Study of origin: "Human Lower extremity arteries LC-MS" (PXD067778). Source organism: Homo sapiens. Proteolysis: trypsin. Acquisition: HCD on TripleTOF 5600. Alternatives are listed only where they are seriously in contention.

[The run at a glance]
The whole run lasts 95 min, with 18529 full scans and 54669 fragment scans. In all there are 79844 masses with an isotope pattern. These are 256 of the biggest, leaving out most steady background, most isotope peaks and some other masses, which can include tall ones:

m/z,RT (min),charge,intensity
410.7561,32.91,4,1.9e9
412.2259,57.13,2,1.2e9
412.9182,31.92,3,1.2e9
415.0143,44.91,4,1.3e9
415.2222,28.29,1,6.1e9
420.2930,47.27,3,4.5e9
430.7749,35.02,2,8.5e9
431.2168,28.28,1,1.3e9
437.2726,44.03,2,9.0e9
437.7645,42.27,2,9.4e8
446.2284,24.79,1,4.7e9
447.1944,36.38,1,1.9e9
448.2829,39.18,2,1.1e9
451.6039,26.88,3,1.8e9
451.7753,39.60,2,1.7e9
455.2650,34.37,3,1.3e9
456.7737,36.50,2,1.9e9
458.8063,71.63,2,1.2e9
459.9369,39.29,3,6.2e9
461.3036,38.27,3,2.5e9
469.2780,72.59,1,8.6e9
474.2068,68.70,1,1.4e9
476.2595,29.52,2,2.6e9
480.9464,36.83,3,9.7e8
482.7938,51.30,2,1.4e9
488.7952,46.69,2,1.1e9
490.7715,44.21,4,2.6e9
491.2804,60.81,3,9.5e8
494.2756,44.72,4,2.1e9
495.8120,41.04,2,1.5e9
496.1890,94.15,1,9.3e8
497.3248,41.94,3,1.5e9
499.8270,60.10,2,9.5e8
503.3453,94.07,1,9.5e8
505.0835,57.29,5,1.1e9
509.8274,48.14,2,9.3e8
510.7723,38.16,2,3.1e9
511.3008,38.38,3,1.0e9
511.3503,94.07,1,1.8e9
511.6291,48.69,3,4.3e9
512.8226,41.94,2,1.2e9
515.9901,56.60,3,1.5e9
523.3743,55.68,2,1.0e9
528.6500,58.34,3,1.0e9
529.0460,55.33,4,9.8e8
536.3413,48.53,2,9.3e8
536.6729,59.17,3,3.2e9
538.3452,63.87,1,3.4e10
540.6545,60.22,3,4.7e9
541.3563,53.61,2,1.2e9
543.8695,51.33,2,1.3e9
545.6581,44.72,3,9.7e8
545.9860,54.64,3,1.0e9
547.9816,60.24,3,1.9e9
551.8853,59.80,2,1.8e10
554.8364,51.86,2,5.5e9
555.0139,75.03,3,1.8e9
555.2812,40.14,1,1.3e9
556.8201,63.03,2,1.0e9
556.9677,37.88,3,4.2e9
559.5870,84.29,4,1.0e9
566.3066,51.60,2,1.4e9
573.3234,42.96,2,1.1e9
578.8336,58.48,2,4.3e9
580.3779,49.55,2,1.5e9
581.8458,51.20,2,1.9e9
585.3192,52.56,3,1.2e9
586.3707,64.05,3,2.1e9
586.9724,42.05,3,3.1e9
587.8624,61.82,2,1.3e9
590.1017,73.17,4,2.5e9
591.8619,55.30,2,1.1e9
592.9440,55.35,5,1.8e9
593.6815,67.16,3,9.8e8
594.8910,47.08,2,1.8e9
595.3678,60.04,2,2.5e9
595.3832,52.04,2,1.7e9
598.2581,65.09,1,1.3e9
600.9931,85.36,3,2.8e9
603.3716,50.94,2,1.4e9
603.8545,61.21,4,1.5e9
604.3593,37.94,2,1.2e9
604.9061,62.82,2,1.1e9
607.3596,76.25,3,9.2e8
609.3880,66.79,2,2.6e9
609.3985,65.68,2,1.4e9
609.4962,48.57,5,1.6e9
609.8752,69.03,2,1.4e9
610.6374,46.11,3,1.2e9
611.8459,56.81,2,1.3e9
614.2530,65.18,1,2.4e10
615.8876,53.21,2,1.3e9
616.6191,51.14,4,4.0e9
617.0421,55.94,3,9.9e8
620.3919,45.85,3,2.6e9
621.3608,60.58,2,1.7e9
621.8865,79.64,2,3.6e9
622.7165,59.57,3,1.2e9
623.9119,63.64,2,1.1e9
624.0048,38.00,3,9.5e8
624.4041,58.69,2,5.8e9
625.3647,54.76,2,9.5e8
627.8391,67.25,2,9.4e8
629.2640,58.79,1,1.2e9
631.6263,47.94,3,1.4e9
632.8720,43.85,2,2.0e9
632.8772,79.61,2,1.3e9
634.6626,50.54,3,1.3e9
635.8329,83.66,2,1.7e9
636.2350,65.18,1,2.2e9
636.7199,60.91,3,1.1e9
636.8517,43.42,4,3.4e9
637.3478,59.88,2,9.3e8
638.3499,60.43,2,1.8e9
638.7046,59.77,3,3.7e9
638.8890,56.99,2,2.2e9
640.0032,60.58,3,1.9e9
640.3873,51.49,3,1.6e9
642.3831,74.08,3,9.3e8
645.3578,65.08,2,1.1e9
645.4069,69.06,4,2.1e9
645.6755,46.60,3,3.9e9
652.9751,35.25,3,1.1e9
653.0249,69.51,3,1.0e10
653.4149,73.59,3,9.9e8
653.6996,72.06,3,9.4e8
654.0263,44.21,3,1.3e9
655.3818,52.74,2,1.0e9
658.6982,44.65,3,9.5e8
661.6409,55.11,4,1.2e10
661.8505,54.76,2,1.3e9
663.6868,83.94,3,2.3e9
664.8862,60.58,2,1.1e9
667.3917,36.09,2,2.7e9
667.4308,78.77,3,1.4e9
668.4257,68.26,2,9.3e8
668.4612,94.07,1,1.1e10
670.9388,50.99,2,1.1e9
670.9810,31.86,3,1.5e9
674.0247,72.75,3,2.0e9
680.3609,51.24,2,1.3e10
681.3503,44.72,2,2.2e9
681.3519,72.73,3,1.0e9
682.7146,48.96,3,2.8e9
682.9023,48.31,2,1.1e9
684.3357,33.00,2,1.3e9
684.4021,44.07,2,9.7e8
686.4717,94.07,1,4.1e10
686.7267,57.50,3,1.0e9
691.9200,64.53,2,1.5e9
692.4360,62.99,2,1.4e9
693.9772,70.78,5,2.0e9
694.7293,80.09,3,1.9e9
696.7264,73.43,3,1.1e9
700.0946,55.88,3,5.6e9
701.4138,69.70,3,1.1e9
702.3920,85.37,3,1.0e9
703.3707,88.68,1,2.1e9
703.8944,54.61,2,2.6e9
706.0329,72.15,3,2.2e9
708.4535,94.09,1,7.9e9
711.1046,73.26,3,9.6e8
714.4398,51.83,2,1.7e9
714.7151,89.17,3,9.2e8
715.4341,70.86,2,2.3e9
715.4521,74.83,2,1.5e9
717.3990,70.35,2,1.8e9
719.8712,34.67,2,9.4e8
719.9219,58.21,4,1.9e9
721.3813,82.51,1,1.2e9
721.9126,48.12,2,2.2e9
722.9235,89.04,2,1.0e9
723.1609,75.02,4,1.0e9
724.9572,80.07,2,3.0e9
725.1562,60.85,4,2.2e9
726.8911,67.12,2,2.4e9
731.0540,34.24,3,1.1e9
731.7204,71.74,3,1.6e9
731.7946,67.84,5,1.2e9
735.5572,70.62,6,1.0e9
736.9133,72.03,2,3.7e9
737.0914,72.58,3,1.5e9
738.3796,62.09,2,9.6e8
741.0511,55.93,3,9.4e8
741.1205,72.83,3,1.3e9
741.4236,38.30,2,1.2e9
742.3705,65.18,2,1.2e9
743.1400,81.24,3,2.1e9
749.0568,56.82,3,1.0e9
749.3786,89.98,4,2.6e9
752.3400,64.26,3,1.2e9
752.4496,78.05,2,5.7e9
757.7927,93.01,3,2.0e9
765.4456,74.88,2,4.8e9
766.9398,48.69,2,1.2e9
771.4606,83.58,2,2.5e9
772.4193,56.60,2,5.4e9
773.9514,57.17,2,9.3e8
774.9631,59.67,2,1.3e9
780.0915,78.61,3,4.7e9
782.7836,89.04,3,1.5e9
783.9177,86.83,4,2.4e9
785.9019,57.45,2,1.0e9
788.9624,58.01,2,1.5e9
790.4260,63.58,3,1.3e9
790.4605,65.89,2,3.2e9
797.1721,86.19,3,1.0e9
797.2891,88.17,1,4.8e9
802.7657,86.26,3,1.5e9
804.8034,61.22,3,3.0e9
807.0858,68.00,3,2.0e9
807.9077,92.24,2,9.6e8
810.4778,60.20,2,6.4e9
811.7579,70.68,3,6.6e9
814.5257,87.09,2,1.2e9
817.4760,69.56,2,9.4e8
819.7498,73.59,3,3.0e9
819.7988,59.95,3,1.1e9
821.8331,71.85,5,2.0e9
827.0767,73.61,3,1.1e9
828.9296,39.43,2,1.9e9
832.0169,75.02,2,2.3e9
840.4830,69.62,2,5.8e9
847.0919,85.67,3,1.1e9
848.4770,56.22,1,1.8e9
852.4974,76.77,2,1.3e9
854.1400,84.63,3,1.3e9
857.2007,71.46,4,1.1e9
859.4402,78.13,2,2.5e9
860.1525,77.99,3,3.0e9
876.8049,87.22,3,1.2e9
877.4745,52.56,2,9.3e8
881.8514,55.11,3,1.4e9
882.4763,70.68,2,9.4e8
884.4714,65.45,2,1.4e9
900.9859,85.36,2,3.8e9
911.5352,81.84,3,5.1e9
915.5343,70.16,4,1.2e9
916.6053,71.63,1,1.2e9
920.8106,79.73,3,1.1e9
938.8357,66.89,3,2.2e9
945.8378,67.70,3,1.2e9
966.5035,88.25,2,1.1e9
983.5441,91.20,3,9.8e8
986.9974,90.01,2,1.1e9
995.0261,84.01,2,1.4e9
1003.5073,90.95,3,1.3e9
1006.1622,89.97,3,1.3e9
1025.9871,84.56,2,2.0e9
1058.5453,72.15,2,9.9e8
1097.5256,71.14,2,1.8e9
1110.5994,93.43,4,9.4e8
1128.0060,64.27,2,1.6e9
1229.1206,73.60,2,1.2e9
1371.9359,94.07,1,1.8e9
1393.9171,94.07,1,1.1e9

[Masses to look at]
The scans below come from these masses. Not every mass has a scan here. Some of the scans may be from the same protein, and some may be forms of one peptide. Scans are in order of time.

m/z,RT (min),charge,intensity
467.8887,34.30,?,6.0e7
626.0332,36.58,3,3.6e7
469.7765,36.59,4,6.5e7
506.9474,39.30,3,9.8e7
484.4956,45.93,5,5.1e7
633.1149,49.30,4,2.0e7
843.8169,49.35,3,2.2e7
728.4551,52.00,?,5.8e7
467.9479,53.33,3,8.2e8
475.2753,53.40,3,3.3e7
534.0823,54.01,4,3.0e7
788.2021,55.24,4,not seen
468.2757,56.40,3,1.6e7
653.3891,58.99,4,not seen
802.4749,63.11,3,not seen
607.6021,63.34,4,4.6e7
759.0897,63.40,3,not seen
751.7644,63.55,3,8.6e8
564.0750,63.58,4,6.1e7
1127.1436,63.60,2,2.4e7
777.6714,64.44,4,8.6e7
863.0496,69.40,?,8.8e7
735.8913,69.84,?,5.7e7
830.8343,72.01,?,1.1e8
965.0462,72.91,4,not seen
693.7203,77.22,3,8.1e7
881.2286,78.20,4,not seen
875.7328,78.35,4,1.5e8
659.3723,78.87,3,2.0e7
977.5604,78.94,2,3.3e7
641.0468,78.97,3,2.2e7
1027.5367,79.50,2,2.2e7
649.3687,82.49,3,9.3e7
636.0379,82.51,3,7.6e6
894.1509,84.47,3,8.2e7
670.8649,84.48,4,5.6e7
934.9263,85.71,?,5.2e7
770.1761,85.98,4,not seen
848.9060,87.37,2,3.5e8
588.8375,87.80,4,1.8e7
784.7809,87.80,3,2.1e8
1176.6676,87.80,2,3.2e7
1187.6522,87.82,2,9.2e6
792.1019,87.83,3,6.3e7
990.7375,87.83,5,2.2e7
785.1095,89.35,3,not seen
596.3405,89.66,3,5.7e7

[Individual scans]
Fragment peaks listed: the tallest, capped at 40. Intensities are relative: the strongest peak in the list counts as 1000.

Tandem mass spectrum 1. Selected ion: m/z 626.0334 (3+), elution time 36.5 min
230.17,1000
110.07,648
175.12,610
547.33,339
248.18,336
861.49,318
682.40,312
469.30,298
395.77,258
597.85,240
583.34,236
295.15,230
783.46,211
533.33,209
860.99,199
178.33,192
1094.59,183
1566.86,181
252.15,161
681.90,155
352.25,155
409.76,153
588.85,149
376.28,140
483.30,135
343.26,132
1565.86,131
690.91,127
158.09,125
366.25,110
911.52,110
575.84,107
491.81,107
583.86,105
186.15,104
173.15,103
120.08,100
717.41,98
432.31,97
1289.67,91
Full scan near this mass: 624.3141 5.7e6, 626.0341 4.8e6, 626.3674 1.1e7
Peak identities:
175.12: y1
583.34: y5
682.40: y6
783.46: y7
911.52: y8
1289.67: y12
366.25: b3++
409.76: b4++
483.30: b5++
547.33: b6++
597.85: b7++
690.91: b9++
158.09: y1-NH3
295.15: y2-NH3
588.85: b7-H2O++
681.90: b9-H2O++
717.41: b10-H2O++
110.07: immonium H
120.08: immonium F
230.17: intact tag
ID: [+229.1629]-K[+229.1629]GSSFQTVSALHR [0.99]

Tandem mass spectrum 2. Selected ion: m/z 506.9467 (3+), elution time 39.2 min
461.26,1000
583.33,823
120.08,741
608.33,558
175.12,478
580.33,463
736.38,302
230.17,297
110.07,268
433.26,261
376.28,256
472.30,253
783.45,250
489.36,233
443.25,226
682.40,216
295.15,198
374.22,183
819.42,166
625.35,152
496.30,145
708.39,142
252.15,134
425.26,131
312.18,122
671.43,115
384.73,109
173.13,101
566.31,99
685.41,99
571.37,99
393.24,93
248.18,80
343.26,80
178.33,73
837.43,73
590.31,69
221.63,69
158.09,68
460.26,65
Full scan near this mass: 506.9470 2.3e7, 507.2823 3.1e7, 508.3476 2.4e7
Relative to scan 1, the neutral mass is about 357.26 Da lighter. The peaks in common include that scan's y1, y5, y6 and y7.
Peak identities:
175.12: y1
312.18: y2
425.26: y3
496.30: y4
583.33: y5
682.40: y6
783.45: y7
374.22: b2
461.26: b3
608.33: b4
736.38: b5
837.43: b6
158.09: y1-NH3
295.15: y2-NH3
566.31: y5-NH3
443.25: b3-H2O
590.31: b4-H2O
819.42: b6-H2O
433.26: a3
580.33: a4
708.39: a5
110.07: immonium H
120.08: immonium F
230.17: intact tag
ID: [+229.1629]-GSSFQTVSALHR [0.99]

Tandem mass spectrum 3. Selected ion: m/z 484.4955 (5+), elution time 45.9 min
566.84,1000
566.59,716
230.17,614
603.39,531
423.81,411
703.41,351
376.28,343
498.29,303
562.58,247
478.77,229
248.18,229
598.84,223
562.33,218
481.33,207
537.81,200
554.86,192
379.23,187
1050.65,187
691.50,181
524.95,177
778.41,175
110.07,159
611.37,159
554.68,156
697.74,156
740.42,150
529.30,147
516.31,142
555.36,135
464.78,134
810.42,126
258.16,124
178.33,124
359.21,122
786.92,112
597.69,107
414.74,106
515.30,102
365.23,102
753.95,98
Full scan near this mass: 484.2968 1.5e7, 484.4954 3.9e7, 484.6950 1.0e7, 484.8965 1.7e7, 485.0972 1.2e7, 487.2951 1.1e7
Peak identities:
376.28: y1
423.81: y3++
481.33: y4++
554.86: y5++
603.39: y6++
554.68: y10+++
597.69: y11+++
359.21: b1
258.16: b2++
379.23: b4++
414.74: b5++
478.77: b6++
529.30: b7++
786.92: b11++
524.95: b11+++
498.29: b2-NH3
611.37: b3-NH3
740.42: b4-NH3
598.84: b8-NH3++
778.41: b11-NH3++
230.17: intact tag
ID: [+229.1629]-ERLEAQTRPFDLK[+229.1629]K[+229.1629] [0.99]

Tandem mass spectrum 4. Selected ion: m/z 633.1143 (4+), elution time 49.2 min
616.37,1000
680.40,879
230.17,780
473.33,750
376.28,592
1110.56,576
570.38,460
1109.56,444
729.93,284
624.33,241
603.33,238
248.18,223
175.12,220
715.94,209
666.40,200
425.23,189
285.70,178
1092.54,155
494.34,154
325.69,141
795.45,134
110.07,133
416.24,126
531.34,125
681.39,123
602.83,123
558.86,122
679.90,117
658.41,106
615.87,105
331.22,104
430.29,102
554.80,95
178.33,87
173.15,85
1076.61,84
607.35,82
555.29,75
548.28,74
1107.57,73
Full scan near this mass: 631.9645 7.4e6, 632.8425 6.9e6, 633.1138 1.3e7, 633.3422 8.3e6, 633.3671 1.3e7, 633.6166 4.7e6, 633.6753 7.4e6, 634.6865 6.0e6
Peak identities:
376.28: y1
473.33: y2
570.38: y3
285.70: y3++
331.22: b1
430.29: b2
531.34: b3
494.34: b5++
558.86: b6++
616.37: b7++
680.40: b8++
729.93: b9++
795.45: b10++
230.17: intact tag
ID: [+229.1629]-TVTVK[+229.1629]EDQVMQQNPPK[+229.1629] [0.99]

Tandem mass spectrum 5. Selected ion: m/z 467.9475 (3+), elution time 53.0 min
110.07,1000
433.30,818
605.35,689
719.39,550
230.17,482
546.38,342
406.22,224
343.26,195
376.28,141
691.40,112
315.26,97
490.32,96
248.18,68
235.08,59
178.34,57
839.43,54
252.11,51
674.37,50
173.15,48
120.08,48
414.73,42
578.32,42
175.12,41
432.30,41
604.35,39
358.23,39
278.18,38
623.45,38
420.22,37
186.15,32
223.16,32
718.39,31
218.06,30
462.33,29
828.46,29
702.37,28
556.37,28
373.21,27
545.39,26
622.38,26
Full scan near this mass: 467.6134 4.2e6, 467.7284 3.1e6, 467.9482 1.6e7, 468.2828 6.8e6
Peak identities:
376.28: y1
433.30: y2
546.38: y3
343.26: b1
490.32: b2
605.35: b3
719.39: b4
702.37: b4-NH3
839.43: b5-NH3
420.22: b5-NH3++
315.26: a1
462.33: a2
691.40: a4
252.11: internal NH
110.07: immonium H
120.08: immonium F
230.17: intact tag
ID: [+229.1629]-LFDNHLGK[+229.1629] [0.99]

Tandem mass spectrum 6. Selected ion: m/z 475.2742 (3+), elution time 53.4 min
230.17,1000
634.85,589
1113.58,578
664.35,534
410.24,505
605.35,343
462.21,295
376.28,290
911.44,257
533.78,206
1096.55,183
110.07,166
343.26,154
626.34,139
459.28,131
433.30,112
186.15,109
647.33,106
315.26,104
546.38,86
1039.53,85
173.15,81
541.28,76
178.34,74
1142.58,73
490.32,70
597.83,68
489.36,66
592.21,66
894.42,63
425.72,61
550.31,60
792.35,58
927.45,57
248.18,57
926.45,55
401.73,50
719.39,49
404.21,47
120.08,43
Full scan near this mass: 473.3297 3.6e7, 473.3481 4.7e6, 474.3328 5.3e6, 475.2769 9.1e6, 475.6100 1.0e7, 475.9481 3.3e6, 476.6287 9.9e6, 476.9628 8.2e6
Peak identities: nothing assigned
ID: none found

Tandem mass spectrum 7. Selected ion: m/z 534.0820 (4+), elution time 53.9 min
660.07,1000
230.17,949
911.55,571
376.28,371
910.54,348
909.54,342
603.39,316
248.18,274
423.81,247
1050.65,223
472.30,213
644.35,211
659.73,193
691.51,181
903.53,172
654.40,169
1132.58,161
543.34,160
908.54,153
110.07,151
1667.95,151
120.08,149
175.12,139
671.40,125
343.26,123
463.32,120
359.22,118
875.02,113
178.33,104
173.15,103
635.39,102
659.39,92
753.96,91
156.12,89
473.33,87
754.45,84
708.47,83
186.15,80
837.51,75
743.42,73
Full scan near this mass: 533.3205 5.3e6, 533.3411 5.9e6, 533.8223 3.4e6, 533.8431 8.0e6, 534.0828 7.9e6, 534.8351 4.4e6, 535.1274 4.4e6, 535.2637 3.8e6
Against scan 3, the neutral mass is about 285.14 Da lighter. The peaks in common include that scan's y1, y3++ and y6++. Shifted by that mass, divided by the ion's charge: that scan's b11++ to 644.35 (b9++ here).
Peak identities:
376.28: y1
423.81: y3++
603.39: y6++
343.26: b1
472.30: b2
543.34: b3
671.40: b4
644.35: b9++
910.54: b6-H2O
120.08: immonium F
230.17: intact tag
ID: [+229.1629]-LEAQTRPFDLK[+229.1629]K[+229.1629] [0.99]

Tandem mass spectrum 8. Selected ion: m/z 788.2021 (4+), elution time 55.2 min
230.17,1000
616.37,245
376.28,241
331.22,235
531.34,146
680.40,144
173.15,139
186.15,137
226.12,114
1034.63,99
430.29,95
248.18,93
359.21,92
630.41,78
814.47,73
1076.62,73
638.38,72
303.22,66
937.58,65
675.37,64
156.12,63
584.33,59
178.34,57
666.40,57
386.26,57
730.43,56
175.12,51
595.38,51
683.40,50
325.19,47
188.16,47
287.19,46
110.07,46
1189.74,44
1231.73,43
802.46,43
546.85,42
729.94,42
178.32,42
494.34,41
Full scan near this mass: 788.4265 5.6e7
Peak identities:
376.28: y1
638.38: y3
546.85: y5++
1189.74: y6
595.38: y6++
331.22: b1
430.29: b2
531.34: b3
630.41: b4
494.34: b5++
1231.73: b7
616.37: b7++
680.40: b8++
729.94: b9++
303.22: a1
814.47: internal PPK[+229.1629]FD
230.17: intact tag
ID: [+229.1629]-TVTVK[+229.1629]EDQVMQQNPPK[+229.1629]FDK[+229.1629] at M+1 [0.70]; [+229.1629]-TVTVK[+229.1629]EDQVMQQN[+0.9840]PPK[+229.1629]FDK[+229.1629] [0.15]
A deamidated peptide is hard to tell from a heavier isotope of the unmodified one.

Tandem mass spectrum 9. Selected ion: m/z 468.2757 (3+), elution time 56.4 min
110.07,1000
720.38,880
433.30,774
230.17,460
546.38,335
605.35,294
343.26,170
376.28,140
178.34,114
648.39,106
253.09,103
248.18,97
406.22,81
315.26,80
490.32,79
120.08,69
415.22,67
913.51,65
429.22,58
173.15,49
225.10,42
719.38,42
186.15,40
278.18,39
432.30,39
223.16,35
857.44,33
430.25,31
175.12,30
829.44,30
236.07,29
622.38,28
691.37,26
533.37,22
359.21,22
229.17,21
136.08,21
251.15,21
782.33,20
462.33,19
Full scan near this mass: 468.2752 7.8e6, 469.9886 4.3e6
Against scan 5, the neutral mass is about 0.98 Da heavier. Recurring here: that scan's b1, b2, b3, y1, y2 and y3. Shifted by that mass: that scan's b4 to 720.38.
Peak identities:
376.28: y1
433.30: y2
546.38: y3
343.26: b1
490.32: b2
605.35: b3
720.38: b4
857.44: b5
429.22: b5++
315.26: a1
462.33: a2
829.44: a5
223.16: internal HL-CO
225.10: internal N[+0.9840]H-CO
251.15: internal HL
253.09: internal N[+0.9840]H
110.07: immonium H
120.08: immonium F
230.17: intact tag
ID: [+229.1629]-LFDN[+0.9840]HLGK[+229.1629] [0.99]

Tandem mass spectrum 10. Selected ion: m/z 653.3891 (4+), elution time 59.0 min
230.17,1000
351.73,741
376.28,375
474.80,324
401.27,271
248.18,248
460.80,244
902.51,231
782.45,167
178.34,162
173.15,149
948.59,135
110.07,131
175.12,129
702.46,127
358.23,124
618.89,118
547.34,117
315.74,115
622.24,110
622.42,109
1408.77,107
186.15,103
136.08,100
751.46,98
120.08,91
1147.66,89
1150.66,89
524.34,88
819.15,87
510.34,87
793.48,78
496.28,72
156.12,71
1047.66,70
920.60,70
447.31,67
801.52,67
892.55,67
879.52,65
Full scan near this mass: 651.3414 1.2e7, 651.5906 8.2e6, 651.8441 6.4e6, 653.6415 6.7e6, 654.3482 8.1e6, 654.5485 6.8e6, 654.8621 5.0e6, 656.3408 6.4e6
Peak identities:
376.28: y1
622.42: y3
751.46: y4
879.52: y5
618.89: y6++
782.45: y9++
702.46: b2
351.73: b2++
801.52: b3
401.27: b3++
948.59: b4
474.80: b4++
1047.66: b5
524.34: b5++
920.60: a4
120.08: immonium F
230.17: intact tag
ID: [+229.1629]-K[+229.1629]DVFVPDDK[+229.1629]QEFVK[+229.1629] [0.99]

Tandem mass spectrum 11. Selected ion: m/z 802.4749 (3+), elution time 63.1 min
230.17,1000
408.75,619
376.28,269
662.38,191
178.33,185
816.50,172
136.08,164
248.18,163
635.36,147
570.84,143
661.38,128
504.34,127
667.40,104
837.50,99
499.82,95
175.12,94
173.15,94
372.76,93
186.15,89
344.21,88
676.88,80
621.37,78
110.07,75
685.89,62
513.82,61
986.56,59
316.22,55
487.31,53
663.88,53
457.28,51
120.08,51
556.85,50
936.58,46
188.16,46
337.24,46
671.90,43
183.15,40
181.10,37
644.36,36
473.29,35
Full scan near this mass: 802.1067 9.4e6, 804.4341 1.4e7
Peak identities:
376.28: y1
504.34: y2
667.40: y3
837.50: y5
936.58: y6
344.21: b1
816.50: b3
408.75: b3++
457.28: b4++
513.82: b5++
570.84: b6++
635.36: b7++
685.89: b8++
487.31: y2-NH3
676.88: b8-H2O++
316.22: a1
473.29: internal K[+229.1629]D
136.08: immonium Y
230.17: intact tag
ID: [+229.1629]-NK[+229.1629]DPLNETVVGLYQK[+229.1629] [0.99]

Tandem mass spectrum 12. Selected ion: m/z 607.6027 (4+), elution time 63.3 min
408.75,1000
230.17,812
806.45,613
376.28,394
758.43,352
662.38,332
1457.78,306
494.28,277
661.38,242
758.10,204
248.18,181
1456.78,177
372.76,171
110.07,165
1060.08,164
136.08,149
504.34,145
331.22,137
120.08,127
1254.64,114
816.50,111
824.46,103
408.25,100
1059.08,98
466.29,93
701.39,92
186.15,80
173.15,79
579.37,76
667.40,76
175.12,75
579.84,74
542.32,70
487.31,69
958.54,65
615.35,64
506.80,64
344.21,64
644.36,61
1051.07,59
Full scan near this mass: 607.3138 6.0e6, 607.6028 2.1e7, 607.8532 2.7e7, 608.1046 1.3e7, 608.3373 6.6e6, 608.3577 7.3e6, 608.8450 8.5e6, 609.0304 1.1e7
Peak identities: nothing assigned
ID: no reliable match

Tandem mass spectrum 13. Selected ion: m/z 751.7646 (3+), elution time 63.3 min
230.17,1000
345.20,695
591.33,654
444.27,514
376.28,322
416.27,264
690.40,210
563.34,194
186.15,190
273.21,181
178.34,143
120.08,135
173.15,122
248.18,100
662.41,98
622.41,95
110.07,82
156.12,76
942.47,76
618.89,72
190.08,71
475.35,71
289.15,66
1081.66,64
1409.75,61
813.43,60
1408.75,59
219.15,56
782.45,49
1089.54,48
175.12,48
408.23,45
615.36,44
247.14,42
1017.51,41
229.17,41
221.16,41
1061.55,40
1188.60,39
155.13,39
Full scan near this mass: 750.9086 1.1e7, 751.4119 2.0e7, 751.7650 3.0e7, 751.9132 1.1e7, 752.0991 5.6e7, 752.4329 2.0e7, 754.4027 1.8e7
Against scan 10, this peptide measures about 357.26 Da lighter. The peaks in common include scan 10's y1, y3, y6++ and y9++. Shifted by that mass: scan 10's b2 to 345.20 (b1 here), b3 to 444.27 (b2 here), b4 to 591.33 (b3 here), b5 to 690.40 (b4 here).
Peak identities:
376.28: y1
475.35: y2
622.41: y3
618.89: y6++
782.45: y9++
345.20: b1
444.27: b2
591.33: b3
690.40: b4
1017.51: b7
416.27: a2
563.34: a3
662.41: a4
219.15: internal VF-CO
247.14: internal VF
615.36: internal K[+229.1629]QE
813.43: internal PDDK[+229.1629]Q
942.47: internal PDDK[+229.1629]QE
120.08: immonium F
230.17: intact tag
ID: [+229.1629]-DVFVPDDK[+229.1629]QEFVK[+229.1629] [0.99]

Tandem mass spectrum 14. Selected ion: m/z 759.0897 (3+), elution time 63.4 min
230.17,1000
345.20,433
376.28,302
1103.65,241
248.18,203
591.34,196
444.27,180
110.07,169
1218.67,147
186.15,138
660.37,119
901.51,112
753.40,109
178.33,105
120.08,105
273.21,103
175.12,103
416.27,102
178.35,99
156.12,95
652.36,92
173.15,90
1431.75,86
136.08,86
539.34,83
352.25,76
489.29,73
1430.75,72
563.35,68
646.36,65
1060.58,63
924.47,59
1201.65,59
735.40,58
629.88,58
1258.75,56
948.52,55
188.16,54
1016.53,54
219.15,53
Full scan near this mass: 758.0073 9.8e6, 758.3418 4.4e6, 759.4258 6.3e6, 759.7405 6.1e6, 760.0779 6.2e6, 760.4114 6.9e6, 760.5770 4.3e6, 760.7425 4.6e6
Relative to scan 13, the neutral mass is about 21.98 Da heavier. The peaks in common include scan 13's b1, b2, b3 and y1. Moved by the same mass, divided by the ion's charge: scan 13's y6++ to 629.88.
Peak identities:
376.28: y1
901.51: y5
1258.75: y6
629.88: y6++
345.20: b1
444.27: b2
591.34: b3
416.27: a2
563.35: a3
120.08: immonium F
230.17: intact tag
ID: [+229.1629]-DVFVPDDK[+229.1629]QEFVK[+229.1629] with a sodium ion in place of a proton (+21.982 Da) (unlocalised) [0.90]

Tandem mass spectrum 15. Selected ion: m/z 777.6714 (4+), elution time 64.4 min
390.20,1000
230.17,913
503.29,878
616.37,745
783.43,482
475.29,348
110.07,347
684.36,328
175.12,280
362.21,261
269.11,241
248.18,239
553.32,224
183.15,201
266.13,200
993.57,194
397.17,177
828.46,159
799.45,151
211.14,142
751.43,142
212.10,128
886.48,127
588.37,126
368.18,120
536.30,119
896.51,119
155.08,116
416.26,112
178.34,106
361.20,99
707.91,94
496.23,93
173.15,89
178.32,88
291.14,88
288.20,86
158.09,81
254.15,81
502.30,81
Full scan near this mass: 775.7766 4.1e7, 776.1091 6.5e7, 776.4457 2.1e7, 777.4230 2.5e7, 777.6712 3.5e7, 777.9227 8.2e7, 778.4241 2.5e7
Peak identities:
175.12: y1
288.20: y2
416.26: y3
553.32: y4
684.36: y5
783.43: y6
896.51: y7
993.57: y8
390.20: b1
503.29: b2
616.37: b3
707.91: b8++
751.43: b9++
828.46: b11++
158.09: y1-NH3
536.30: y4-NH3
362.21: a1
475.29: a2
588.37: a3
155.08: internal PG
183.15: internal IP-CO
211.14: internal IP
212.10: internal PN
254.15: internal PGV
266.13: internal HQ
269.11: internal MH
368.18: internal VMH
397.17: internal MHQ
496.23: internal VMHQ
799.45: internal PNETK[+229.1629]
886.48: internal PNETK[+229.1629]S
110.07: immonium H
230.17: intact tag
ID: [+229.1629]-C[+57.0215]IIPNETK[+229.1629]SPGVMDNPLVMHQLR [0.99]

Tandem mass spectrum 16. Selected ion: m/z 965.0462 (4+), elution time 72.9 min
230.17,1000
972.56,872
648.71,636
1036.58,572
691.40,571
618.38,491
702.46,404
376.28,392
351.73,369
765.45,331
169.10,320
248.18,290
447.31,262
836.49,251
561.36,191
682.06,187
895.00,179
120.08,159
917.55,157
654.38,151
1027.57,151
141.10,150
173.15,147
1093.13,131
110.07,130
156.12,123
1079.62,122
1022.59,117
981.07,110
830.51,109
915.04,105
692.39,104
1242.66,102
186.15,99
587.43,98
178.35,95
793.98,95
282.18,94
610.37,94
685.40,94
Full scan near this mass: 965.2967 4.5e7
Peak identities:
376.28: y1
447.31: y2
561.36: y3
618.38: y4
765.45: y5
836.49: y6
587.43: b1
702.46: b2
351.73: b2++
830.51: b3
917.55: b4
793.98: b9++
915.04: b11++
610.37: b11+++
972.56: b12++
648.71: b12+++
1036.58: b13++
691.40: b13+++
1093.13: b14++
1027.57: b13-H2O++
141.10: internal PA-CO
169.10: internal PA
282.18: internal PAL
120.08: immonium F
230.17: intact tag
ID: [+229.1629]-K[+229.1629]DQSPGK[+229.1629]GTLEDQIIQANPALEAFGNAK[+229.1629] [0.99]

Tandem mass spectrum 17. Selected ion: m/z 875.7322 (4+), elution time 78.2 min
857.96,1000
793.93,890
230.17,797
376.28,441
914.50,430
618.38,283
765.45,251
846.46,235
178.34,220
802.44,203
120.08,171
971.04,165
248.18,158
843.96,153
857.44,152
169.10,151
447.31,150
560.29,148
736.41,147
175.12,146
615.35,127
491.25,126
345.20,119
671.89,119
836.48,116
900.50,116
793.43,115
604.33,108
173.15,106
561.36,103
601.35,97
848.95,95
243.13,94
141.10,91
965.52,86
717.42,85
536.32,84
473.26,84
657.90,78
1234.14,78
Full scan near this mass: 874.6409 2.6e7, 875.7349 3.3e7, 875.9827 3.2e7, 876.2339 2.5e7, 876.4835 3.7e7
Relative to scan 16, the neutral mass is about 357.26 Da lighter. Recurring here: that scan's y1, y2, y3, y4, y5 and y6. Moved by the same mass, divided by the ion's charge: that scan's b2 to 345.20 (b1 here), b3 to 473.26 (b2 here), b4 to 560.29 (b3 here), b9++ to 615.35 (b8++ here), b11++ to 736.41 (b10++ here).
Peak identities:
376.28: y1
447.31: y2
561.36: y3
618.38: y4
765.45: y5
836.48: y6
965.52: y7
345.20: b1
473.26: b2
560.29: b3
536.32: b6++
615.35: b8++
671.89: b9++
736.41: b10++
793.93: b11++
857.96: b12++
914.50: b13++
971.04: b14++
601.35: y4-NH3
848.95: b12-H2O++
141.10: internal PA-CO
169.10: internal PA
243.13: internal LE
120.08: immonium F
230.17: intact tag
ID: [+229.1629]-DQSPGK[+229.1629]GTLEDQIIQANPALEAFGNAK[+229.1629] [0.99]

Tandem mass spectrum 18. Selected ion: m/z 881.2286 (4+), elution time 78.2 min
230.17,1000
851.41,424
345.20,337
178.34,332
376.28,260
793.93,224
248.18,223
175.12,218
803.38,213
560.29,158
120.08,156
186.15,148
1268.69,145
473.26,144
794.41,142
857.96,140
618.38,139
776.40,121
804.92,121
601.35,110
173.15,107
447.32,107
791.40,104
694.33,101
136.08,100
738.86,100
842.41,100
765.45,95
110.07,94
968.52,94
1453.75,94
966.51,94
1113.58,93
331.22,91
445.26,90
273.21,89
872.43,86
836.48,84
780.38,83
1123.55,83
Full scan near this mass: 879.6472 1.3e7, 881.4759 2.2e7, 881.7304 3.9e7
Relative to scan 17, the neutral mass is about 21.99 Da heavier. Recurring here: scan 17's b3, b11++, b12++, y1, y2, y4, y5 and y6.
Peak identities:
376.28: y1
447.32: y2
618.38: y4
765.45: y5
836.48: y6
1268.69: y10
1453.75: y12
345.20: b1
473.26: b2
560.29: b3
793.93: b11++
857.96: b12++
601.35: y4-NH3
445.26: a2
120.08: immonium F
230.17: intact tag
ID: [+229.1629]-DQSPGK[+229.1629]GTLEDQIIQANPALEAFGNAK[+229.1629], carrying a sodium ion in place of a proton (+21.982 Da) at an undetermined site [0.90]

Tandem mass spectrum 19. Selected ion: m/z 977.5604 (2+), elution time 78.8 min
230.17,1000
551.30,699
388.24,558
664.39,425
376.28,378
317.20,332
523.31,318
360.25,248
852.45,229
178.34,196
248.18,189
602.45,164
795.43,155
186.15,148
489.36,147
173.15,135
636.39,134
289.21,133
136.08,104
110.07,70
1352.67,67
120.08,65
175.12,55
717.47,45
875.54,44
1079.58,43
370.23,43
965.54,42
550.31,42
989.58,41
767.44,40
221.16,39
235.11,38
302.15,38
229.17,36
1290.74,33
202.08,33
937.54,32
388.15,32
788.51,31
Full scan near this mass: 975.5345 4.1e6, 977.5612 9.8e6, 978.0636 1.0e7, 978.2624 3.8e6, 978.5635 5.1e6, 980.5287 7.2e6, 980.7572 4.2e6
Peak identities:
376.28: y1
489.36: y2
602.45: y3
717.47: y4
788.51: y5
875.54: y6
989.58: y7
1290.74: y10
317.20: b1
388.24: b2
551.30: b3
664.39: b4
795.43: b5
852.45: b6
965.54: b7
1079.58: b8
1352.67: b11
370.23: b2-H2O
289.21: a1
360.25: a2
523.31: a3
636.39: a4
767.44: a5
937.54: a7
202.08: internal NS
235.11: internal AY
302.15: internal LMG
388.15: internal NSAD
136.08: immonium Y
230.17: intact tag
ID: [+229.1629]-SAYLMGLNSADLLK[+229.1629] [0.99]

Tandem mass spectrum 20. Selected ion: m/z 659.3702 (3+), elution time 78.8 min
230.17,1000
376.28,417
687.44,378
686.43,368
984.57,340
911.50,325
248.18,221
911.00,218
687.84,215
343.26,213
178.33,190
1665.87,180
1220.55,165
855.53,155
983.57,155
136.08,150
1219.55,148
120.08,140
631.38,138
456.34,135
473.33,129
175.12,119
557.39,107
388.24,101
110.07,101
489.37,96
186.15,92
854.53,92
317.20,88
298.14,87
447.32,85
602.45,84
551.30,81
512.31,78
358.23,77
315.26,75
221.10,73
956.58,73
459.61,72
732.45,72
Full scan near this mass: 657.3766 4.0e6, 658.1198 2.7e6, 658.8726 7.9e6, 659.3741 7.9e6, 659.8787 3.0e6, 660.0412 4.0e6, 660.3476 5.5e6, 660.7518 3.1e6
Peak identities:
376.28: y1
489.37: y2
602.45: y3
317.20: b1
388.24: b2
551.30: b3
136.08: immonium Y
230.17: intact tag
ID: [+229.1629]-SAYLMGLNSADLLK[+229.1629] with a sodium ion in place of a proton (+21.982 Da) (unlocalised) [0.40]

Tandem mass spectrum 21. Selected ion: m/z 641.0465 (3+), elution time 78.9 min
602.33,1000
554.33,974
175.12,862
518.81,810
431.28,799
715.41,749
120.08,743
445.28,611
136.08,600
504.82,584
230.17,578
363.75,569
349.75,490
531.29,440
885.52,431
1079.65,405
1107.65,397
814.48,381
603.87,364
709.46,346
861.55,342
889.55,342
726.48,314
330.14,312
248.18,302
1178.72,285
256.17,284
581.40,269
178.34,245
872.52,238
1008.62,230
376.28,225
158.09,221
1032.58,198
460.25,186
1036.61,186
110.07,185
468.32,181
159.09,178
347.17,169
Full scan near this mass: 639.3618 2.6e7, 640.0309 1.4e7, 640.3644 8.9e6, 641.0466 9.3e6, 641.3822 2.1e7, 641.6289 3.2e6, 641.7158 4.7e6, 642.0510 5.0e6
Peak identities:
175.12: y1
347.17: y3
460.25: y4
531.29: y5
602.33: y6
715.41: y7
814.48: y8
885.52: y9
1032.58: y10
726.48: b4
363.75: b4++
889.55: b5
445.28: b5++
1036.61: b6
518.81: b6++
1107.65: b7
554.33: b7++
603.87: b8++
158.09: y1-NH3
330.14: y3-NH3
468.32: b2-NH3
581.40: b3-NH3
709.46: b4-NH3
872.52: b5-NH3
861.55: a5
1008.62: a6
1079.65: a7
256.17: internal IAA
120.08: immonium F
136.08: immonium Y
230.17: intact tag
ID: [+229.1629]-RVIQYFAVIAAIGDR [0.99]

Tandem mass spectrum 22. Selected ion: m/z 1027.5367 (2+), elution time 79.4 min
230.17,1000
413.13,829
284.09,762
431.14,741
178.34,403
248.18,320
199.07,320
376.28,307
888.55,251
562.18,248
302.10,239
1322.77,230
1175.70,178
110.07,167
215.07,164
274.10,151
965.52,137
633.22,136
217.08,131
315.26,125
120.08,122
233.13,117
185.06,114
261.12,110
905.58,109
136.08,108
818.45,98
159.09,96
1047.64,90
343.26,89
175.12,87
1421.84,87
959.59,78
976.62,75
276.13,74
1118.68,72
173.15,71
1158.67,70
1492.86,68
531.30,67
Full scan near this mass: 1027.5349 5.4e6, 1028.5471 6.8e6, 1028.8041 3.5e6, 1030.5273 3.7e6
Peak identities:
376.28: y1
905.58: y5
976.62: y6
1047.64: y7
1118.68: y8
1175.70: y9
1322.77: y10
1421.84: y11
1492.86: y12
215.07: b2
302.10: b3
431.14: b4
562.18: b5
633.22: b6
888.55: y5-NH3
959.59: y6-NH3
1158.67: y9-NH3
284.09: b3-H2O
413.13: b4-H2O
274.10: a3
199.07: internal SE-H2O
217.08: internal SE
233.13: internal PY-CO
261.12: internal PY
276.13: internal FGA
120.08: immonium F
136.08: immonium Y
230.17: intact tag
ID: [+42.0106]-GDSEMAVFGAAAPYLRK[+229.1629] [0.99]

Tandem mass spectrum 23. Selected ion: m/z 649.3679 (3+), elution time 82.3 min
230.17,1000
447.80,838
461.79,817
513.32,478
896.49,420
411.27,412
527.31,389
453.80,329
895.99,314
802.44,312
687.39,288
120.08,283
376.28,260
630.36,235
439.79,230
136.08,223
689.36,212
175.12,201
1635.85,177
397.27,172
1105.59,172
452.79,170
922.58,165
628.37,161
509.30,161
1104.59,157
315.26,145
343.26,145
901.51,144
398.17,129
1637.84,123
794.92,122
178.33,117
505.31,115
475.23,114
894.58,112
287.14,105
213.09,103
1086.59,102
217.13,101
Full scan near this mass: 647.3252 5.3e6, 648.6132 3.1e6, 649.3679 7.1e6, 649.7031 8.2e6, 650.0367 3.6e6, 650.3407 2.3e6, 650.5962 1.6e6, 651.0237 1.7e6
Peak identities: nothing assigned
ID: no peptide assigned

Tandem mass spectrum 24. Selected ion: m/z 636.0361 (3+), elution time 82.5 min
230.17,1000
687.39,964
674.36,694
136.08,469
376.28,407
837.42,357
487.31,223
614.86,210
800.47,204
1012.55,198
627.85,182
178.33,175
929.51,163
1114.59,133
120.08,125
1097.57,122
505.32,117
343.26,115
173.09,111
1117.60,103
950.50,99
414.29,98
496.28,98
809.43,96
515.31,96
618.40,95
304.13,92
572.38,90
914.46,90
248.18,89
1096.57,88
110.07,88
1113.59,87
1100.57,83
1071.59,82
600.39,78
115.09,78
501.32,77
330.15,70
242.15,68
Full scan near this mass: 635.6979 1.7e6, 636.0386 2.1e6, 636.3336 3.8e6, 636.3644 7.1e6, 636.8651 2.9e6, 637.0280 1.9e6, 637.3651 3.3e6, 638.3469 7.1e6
Peak identities: nothing assigned
ID: unidentified

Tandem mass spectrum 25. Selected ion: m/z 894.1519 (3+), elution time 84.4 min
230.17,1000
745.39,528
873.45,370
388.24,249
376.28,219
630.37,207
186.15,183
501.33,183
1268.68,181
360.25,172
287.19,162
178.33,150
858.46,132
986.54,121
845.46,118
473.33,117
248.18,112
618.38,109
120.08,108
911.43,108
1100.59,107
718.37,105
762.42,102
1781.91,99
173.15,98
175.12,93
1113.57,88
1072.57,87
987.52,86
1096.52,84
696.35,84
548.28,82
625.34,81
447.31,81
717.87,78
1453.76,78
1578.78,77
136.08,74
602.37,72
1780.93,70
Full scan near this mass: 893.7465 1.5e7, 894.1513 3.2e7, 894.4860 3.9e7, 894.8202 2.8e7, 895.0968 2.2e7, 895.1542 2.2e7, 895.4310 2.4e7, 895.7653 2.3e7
Relative to scan 18, the neutral mass is about 841.45 Da lighter. Shared peaks include that scan's y1, y2, y4, y10 and y12.
Peak identities:
376.28: y1
447.31: y2
618.38: y4
1100.59: y8
1268.68: y10
1453.76: y12
287.19: b1
388.24: b2
501.33: b3
630.37: b4
745.39: b5
873.45: b6
986.54: b7
360.25: a2
473.33: a3
602.37: a4
845.46: a6
120.08: immonium F
230.17: intact tag
ID: [+229.1629]-GTLEDQIIQANPALEAFGNAK[+229.1629] and a sodium ion in place of a proton (+21.982 Da), position not fixed by the fragments [0.90]

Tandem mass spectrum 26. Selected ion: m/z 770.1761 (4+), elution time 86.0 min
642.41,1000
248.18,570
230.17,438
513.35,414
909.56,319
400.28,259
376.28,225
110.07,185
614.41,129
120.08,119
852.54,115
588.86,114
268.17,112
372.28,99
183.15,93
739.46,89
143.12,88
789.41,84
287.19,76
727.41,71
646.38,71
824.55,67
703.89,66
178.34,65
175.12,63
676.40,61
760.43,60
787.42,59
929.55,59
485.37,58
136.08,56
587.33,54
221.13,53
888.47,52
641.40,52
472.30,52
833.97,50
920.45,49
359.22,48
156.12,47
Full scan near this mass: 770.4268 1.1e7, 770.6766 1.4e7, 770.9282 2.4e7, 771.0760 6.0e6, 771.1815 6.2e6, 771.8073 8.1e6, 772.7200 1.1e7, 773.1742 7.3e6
Peak identities:
175.12: y1
472.30: b2
587.33: b3
789.41: b5
920.45: b6
833.97: y12-NH3++
110.07: immonium H
120.08: immonium F
136.08: immonium Y
230.17: intact tag
ID: [+229.1629]-IEDMAMLTFLHEPAVLYNLK[+229.1629]DR [0.60]

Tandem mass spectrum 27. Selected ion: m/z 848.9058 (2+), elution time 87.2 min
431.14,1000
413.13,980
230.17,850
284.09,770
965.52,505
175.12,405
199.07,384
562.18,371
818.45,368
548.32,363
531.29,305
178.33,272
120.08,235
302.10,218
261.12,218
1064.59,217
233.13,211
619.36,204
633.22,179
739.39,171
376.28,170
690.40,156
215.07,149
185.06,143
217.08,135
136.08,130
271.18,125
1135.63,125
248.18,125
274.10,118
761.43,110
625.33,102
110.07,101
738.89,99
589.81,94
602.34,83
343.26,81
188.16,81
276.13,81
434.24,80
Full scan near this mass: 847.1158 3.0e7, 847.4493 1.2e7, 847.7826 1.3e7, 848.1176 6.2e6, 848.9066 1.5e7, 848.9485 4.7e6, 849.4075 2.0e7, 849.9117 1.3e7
Compared with scan 22, the neutral mass is about 357.26 Da lighter. The peaks in common include that scan's b2, b3, b4, b5 and b6. Shifted by that mass: that scan's y5 to 548.32 (y4 here), y6 to 619.36 (y5 here), y7 to 690.40 (y6 here), y8 to 761.43 (y7 here), y9 to 818.45 (y8 here).
Peak identities:
175.12: y1
548.32: y4
619.36: y5
690.40: y6
761.43: y7
818.45: y8
965.52: y9
1064.59: y10
1135.63: y11
215.07: b2
302.10: b3
431.14: b4
562.18: b5
633.22: b6
271.18: y2-NH3
434.24: y3-NH3
531.29: y4-NH3
284.09: b3-H2O
413.13: b4-H2O
274.10: a3
199.07: internal SE-H2O
217.08: internal SE
233.13: internal PY-CO
261.12: internal PY
276.13: internal FGA
120.08: immonium F
136.08: immonium Y
ID: [+42.0106]-GDSEMAVFGAAAPYLR [0.99]

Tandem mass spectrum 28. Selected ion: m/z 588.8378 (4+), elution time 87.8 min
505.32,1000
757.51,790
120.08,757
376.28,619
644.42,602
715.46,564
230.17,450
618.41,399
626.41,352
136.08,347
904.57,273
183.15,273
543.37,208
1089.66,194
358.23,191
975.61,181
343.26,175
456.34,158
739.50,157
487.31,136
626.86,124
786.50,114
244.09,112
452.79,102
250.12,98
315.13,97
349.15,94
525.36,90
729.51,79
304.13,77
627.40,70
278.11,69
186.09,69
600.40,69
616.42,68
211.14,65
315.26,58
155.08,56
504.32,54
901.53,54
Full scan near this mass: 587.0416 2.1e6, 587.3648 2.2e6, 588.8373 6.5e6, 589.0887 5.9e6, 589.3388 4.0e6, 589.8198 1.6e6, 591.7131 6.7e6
Peak identities:
376.28: y1
505.32: y2
618.41: y3
715.46: y4
358.23: y4++
786.50: y5
901.53: y6
343.26: b1
456.34: b2
543.37: b3
644.42: b4
757.51: b5
904.57: b6
975.61: b7
1089.66: b8
487.31: y2-H2O
600.40: y3-H2O
525.36: b3-H2O
626.41: b4-H2O
739.50: b5-H2O
315.26: a1
616.42: a4
729.51: a5
183.15: internal PI-CO
186.09: internal AN
211.14: internal PI
244.09: internal GAD
250.12: internal NY-CO
278.11: internal NY
315.13: internal AGAD
349.15: internal ANY
120.08: immonium F
136.08: immonium Y
230.17: intact tag
ID: [+229.1629]-LLSTLFANYAGADAPIEK[+229.1629] [0.99]

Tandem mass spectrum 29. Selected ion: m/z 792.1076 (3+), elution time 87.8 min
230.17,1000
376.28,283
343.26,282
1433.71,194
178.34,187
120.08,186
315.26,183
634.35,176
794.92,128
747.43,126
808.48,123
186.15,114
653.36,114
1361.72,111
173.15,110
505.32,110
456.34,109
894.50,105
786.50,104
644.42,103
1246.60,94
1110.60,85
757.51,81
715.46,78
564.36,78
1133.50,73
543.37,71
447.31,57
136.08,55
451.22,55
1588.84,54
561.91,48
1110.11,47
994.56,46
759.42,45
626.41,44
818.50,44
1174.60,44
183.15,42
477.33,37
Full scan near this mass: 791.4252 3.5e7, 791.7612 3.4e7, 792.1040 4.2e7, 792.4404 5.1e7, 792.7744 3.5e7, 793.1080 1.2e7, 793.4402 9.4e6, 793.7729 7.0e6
Compared with scan 28, the neutral mass is about 21.98 Da heavier. The peaks in common include scan 28's b2, b3, b4, b5, y1, y2, y4 and y5.
Peak identities:
376.28: y1
505.32: y2
715.46: y4
786.50: y5
343.26: b1
456.34: b2
543.37: b3
644.42: b4
757.51: b5
1588.84: b13
626.41: b4-H2O
315.26: a1
120.08: immonium F
136.08: immonium Y
230.17: intact tag
ID: [+229.1629]-LLSTLFANYAGADAPIEK[+229.1629] plus a sodium ion in place of a proton (+21.982 Da), site not determined [0.90]

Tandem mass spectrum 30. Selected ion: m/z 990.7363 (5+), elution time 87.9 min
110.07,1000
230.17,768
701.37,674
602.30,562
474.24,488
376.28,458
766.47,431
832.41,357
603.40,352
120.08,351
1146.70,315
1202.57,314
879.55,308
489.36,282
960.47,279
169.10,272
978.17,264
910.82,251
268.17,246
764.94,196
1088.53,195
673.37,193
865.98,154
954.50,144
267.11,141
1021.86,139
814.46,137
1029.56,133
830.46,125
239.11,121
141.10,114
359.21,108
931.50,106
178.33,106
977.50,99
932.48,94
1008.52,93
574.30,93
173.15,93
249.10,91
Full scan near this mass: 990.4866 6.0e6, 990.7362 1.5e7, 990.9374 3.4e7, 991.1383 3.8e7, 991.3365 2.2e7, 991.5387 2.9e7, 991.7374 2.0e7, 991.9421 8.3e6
Peak identities:
376.28: y1
489.36: y2
603.40: y3
766.47: y4
879.55: y5
1146.70: y8
359.21: b1
474.24: b2
602.30: b3
701.37: b4
832.41: b5
960.47: b6
1088.53: b7
1202.57: b8
1008.52: b13++
910.82: b17+++
954.50: b18+++
978.17: b19+++
1021.86: b20+++
574.30: a3
673.37: a4
141.10: internal PA-CO
169.10: internal PA
239.11: internal HE-CO
249.10: internal HE-H2O
267.11: internal HE
268.17: internal PAV
814.46: internal PPK[+229.1629]FD
110.07: immonium H
120.08: immonium F
230.17: intact tag
ID: [+229.1629]-EDQVMQQNPPK[+229.1629]FDK[+229.1629]IEDMAMLTFLHEPAVLYNLK[+229.1629] [0.99]

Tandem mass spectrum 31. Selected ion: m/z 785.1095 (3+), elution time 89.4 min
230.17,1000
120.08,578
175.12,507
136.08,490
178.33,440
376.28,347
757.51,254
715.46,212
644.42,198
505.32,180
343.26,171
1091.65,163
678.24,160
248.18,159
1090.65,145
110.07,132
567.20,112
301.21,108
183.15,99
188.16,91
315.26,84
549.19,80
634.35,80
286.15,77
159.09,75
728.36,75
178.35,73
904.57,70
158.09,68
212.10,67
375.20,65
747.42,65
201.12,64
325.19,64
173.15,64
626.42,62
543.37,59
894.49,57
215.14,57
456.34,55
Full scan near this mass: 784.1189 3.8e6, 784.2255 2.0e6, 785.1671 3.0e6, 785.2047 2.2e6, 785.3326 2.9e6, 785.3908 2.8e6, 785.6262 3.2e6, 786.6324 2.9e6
Against scan 28, the neutral mass is about 0.98 Da heavier. Shared peaks include scan 28's b2, b3, b4, b5, b6, y1, y2 and y4. Moved by the same mass: scan 28's b8 to 1090.65.
Peak identities:
376.28: y1
505.32: y2
715.46: y4
343.26: b1
456.34: b2
543.37: b3
644.42: b4
757.51: b5
904.57: b6
1090.65: b8
626.42: b4-H2O
315.26: a1
201.12: internal LS
215.14: internal TL
120.08: immonium F
136.08: immonium Y
230.17: intact tag
1091.65: b8 iso1
ID: [+229.1629]-LLSTLFAN[+0.9840]YAGADAPIEK[+229.1629] [0.90]

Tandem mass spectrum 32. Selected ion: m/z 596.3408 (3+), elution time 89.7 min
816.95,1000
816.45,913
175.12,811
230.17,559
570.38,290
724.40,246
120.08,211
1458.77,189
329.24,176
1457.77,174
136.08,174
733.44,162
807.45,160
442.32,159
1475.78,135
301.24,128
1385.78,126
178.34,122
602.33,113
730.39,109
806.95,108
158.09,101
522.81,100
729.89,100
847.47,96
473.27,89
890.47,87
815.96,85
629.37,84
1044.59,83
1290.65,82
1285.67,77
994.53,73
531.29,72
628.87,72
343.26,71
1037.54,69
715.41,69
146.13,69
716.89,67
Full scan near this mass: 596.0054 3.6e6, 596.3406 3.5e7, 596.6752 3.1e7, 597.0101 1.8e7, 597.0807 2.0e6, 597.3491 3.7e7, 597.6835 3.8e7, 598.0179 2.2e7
Peak identities: nothing assigned
ID: none found

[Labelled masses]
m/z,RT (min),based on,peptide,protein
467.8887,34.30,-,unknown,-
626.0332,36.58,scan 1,[+229.1629]-K[+229.1629]GSSFQTVSALHR,MYH7 (or a close relative)
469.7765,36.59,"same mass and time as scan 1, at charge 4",[+229.1629]-K[+229.1629]GSSFQTVSALHR,MYH7 (or a close relative)
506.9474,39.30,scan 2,[+229.1629]-GSSFQTVSALHR,MYH7 (or a close relative)
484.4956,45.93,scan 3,[+229.1629]-ERLEAQTRPFDLK[+229.1629]K[+229.1629],MYH7
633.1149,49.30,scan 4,[+229.1629]-TVTVK[+229.1629]EDQVMQQNPPK[+229.1629],MYH7
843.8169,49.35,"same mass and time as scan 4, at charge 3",[+229.1629]-TVTVK[+229.1629]EDQVMQQNPPK[+229.1629],MYH7
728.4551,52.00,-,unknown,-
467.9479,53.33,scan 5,[+229.1629]-LFDNHLGK[+229.1629],MYH7
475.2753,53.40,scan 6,unknown,-
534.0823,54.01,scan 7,[+229.1629]-LEAQTRPFDLK[+229.1629]K[+229.1629],MYH7
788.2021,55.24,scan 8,[+229.1629]-TVTVK[+229.1629]EDQVMQQNPPK[+229.1629]FDK[+229.1629] at M+1 (uncertain),MYH7
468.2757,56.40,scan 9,[+229.1629]-LFDN[+0.9840]HLGK[+229.1629],MYH7
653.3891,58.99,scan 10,[+229.1629]-K[+229.1629]DVFVPDDK[+229.1629]QEFVK[+229.1629],MYH7
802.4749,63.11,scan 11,[+229.1629]-NK[+229.1629]DPLNETVVGLYQK[+229.1629],MYH7 (or a close relative)
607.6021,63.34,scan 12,unknown,-
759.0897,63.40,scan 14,"[+229.1629]-DVFVPDDK[+229.1629]QEFVK[+229.1629] plus a sodium ion in place of a proton (+21.982 Da), site not determined",MYH7
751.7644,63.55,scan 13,[+229.1629]-DVFVPDDK[+229.1629]QEFVK[+229.1629],MYH7
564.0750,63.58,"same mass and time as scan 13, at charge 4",[+229.1629]-DVFVPDDK[+229.1629]QEFVK[+229.1629],MYH7
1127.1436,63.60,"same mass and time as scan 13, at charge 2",[+229.1629]-DVFVPDDK[+229.1629]QEFVK[+229.1629],MYH7
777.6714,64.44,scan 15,[+229.1629]-C[+57.0215]IIPNETK[+229.1629]SPGVMDNPLVMHQLR,MYH7
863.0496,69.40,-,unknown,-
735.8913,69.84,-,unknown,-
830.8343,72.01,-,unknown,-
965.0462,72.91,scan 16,[+229.1629]-K[+229.1629]DQSPGK[+229.1629]GTLEDQIIQANPALEAFGNAK[+229.1629],MYH7
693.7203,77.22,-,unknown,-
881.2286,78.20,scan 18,"[+229.1629]-DQSPGK[+229.1629]GTLEDQIIQANPALEAFGNAK[+229.1629], carrying a sodium ion in place of a proton (+21.982 Da) at an undetermined site",MYH7
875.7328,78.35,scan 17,[+229.1629]-DQSPGK[+229.1629]GTLEDQIIQANPALEAFGNAK[+229.1629],MYH7
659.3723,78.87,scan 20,[+229.1629]-SAYLMGLNSADLLK[+229.1629] + a sodium ion in place of a proton (+21.982 Da) (site open) (only a guess),"MYH7 (or a close relative), if the peptide is right"
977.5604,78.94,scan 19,[+229.1629]-SAYLMGLNSADLLK[+229.1629],MYH7 (or a close relative)
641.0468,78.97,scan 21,[+229.1629]-RVIQYFAVIAAIGDR,MYH7
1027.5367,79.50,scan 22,[+42.0106]-GDSEMAVFGAAAPYLRK[+229.1629],MYH7
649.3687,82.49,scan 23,unknown,-
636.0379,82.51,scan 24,unknown,-
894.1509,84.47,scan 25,"[+229.1629]-GTLEDQIIQANPALEAFGNAK[+229.1629], carrying a sodium ion in place of a proton (+21.982 Da) at an undetermined site",MYH7 (or a close relative)
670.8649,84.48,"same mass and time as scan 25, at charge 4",[+229.1629]-GTLEDQIIQANPALEAFGNAK[+229.1629] + a sodium ion in place of a proton (+21.982 Da) (site open),MYH7 (or a close relative)
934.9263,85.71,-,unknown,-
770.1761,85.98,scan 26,[+229.1629]-IEDMAMLTFLHEPAVLYNLK[+229.1629]DR (uncertain),"MYH7, if the peptide is right"
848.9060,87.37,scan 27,[+42.0106]-GDSEMAVFGAAAPYLR,MYH7
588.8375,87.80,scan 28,[+229.1629]-LLSTLFANYAGADAPIEK[+229.1629],MYH7
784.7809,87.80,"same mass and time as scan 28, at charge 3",[+229.1629]-LLSTLFANYAGADAPIEK[+229.1629],MYH7
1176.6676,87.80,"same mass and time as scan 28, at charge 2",[+229.1629]-LLSTLFANYAGADAPIEK[+229.1629],MYH7
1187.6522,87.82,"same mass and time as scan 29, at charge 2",[+229.1629]-LLSTLFANYAGADAPIEK[+229.1629] with a sodium ion in place of a proton (+21.982 Da); the site is not settled,MYH7
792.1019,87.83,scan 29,"[+229.1629]-LLSTLFANYAGADAPIEK[+229.1629] plus a sodium ion in place of a proton (+21.982 Da), site not determined",MYH7
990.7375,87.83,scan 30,[+229.1629]-EDQVMQQNPPK[+229.1629]FDK[+229.1629]IEDMAMLTFLHEPAVLYNLK[+229.1629],MYH7
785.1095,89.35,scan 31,[+229.1629]-LLSTLFAN[+0.9840]YAGADAPIEK[+229.1629],MYH7
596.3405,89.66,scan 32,unknown,-

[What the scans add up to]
- Scans 1, 2, 3, 4, 5, 7, 8, 9, 10, 11, 13, 14, 15, 16, 17, 18, 19, 21, 22, 25, 27, 28, 29, 30 and 31: 20 peptides of Myosin-7 (MYH7, P12883). These scans cover residues 2-18, 22-48, 68-106, 190-204, 207-234, 384-397, 552-559, 597-611, 616-633, 640-652 and 672-694 of its 1935 residues. 5 of the peptides could also come from a close relative. Scans 20 and 26 may belong here too.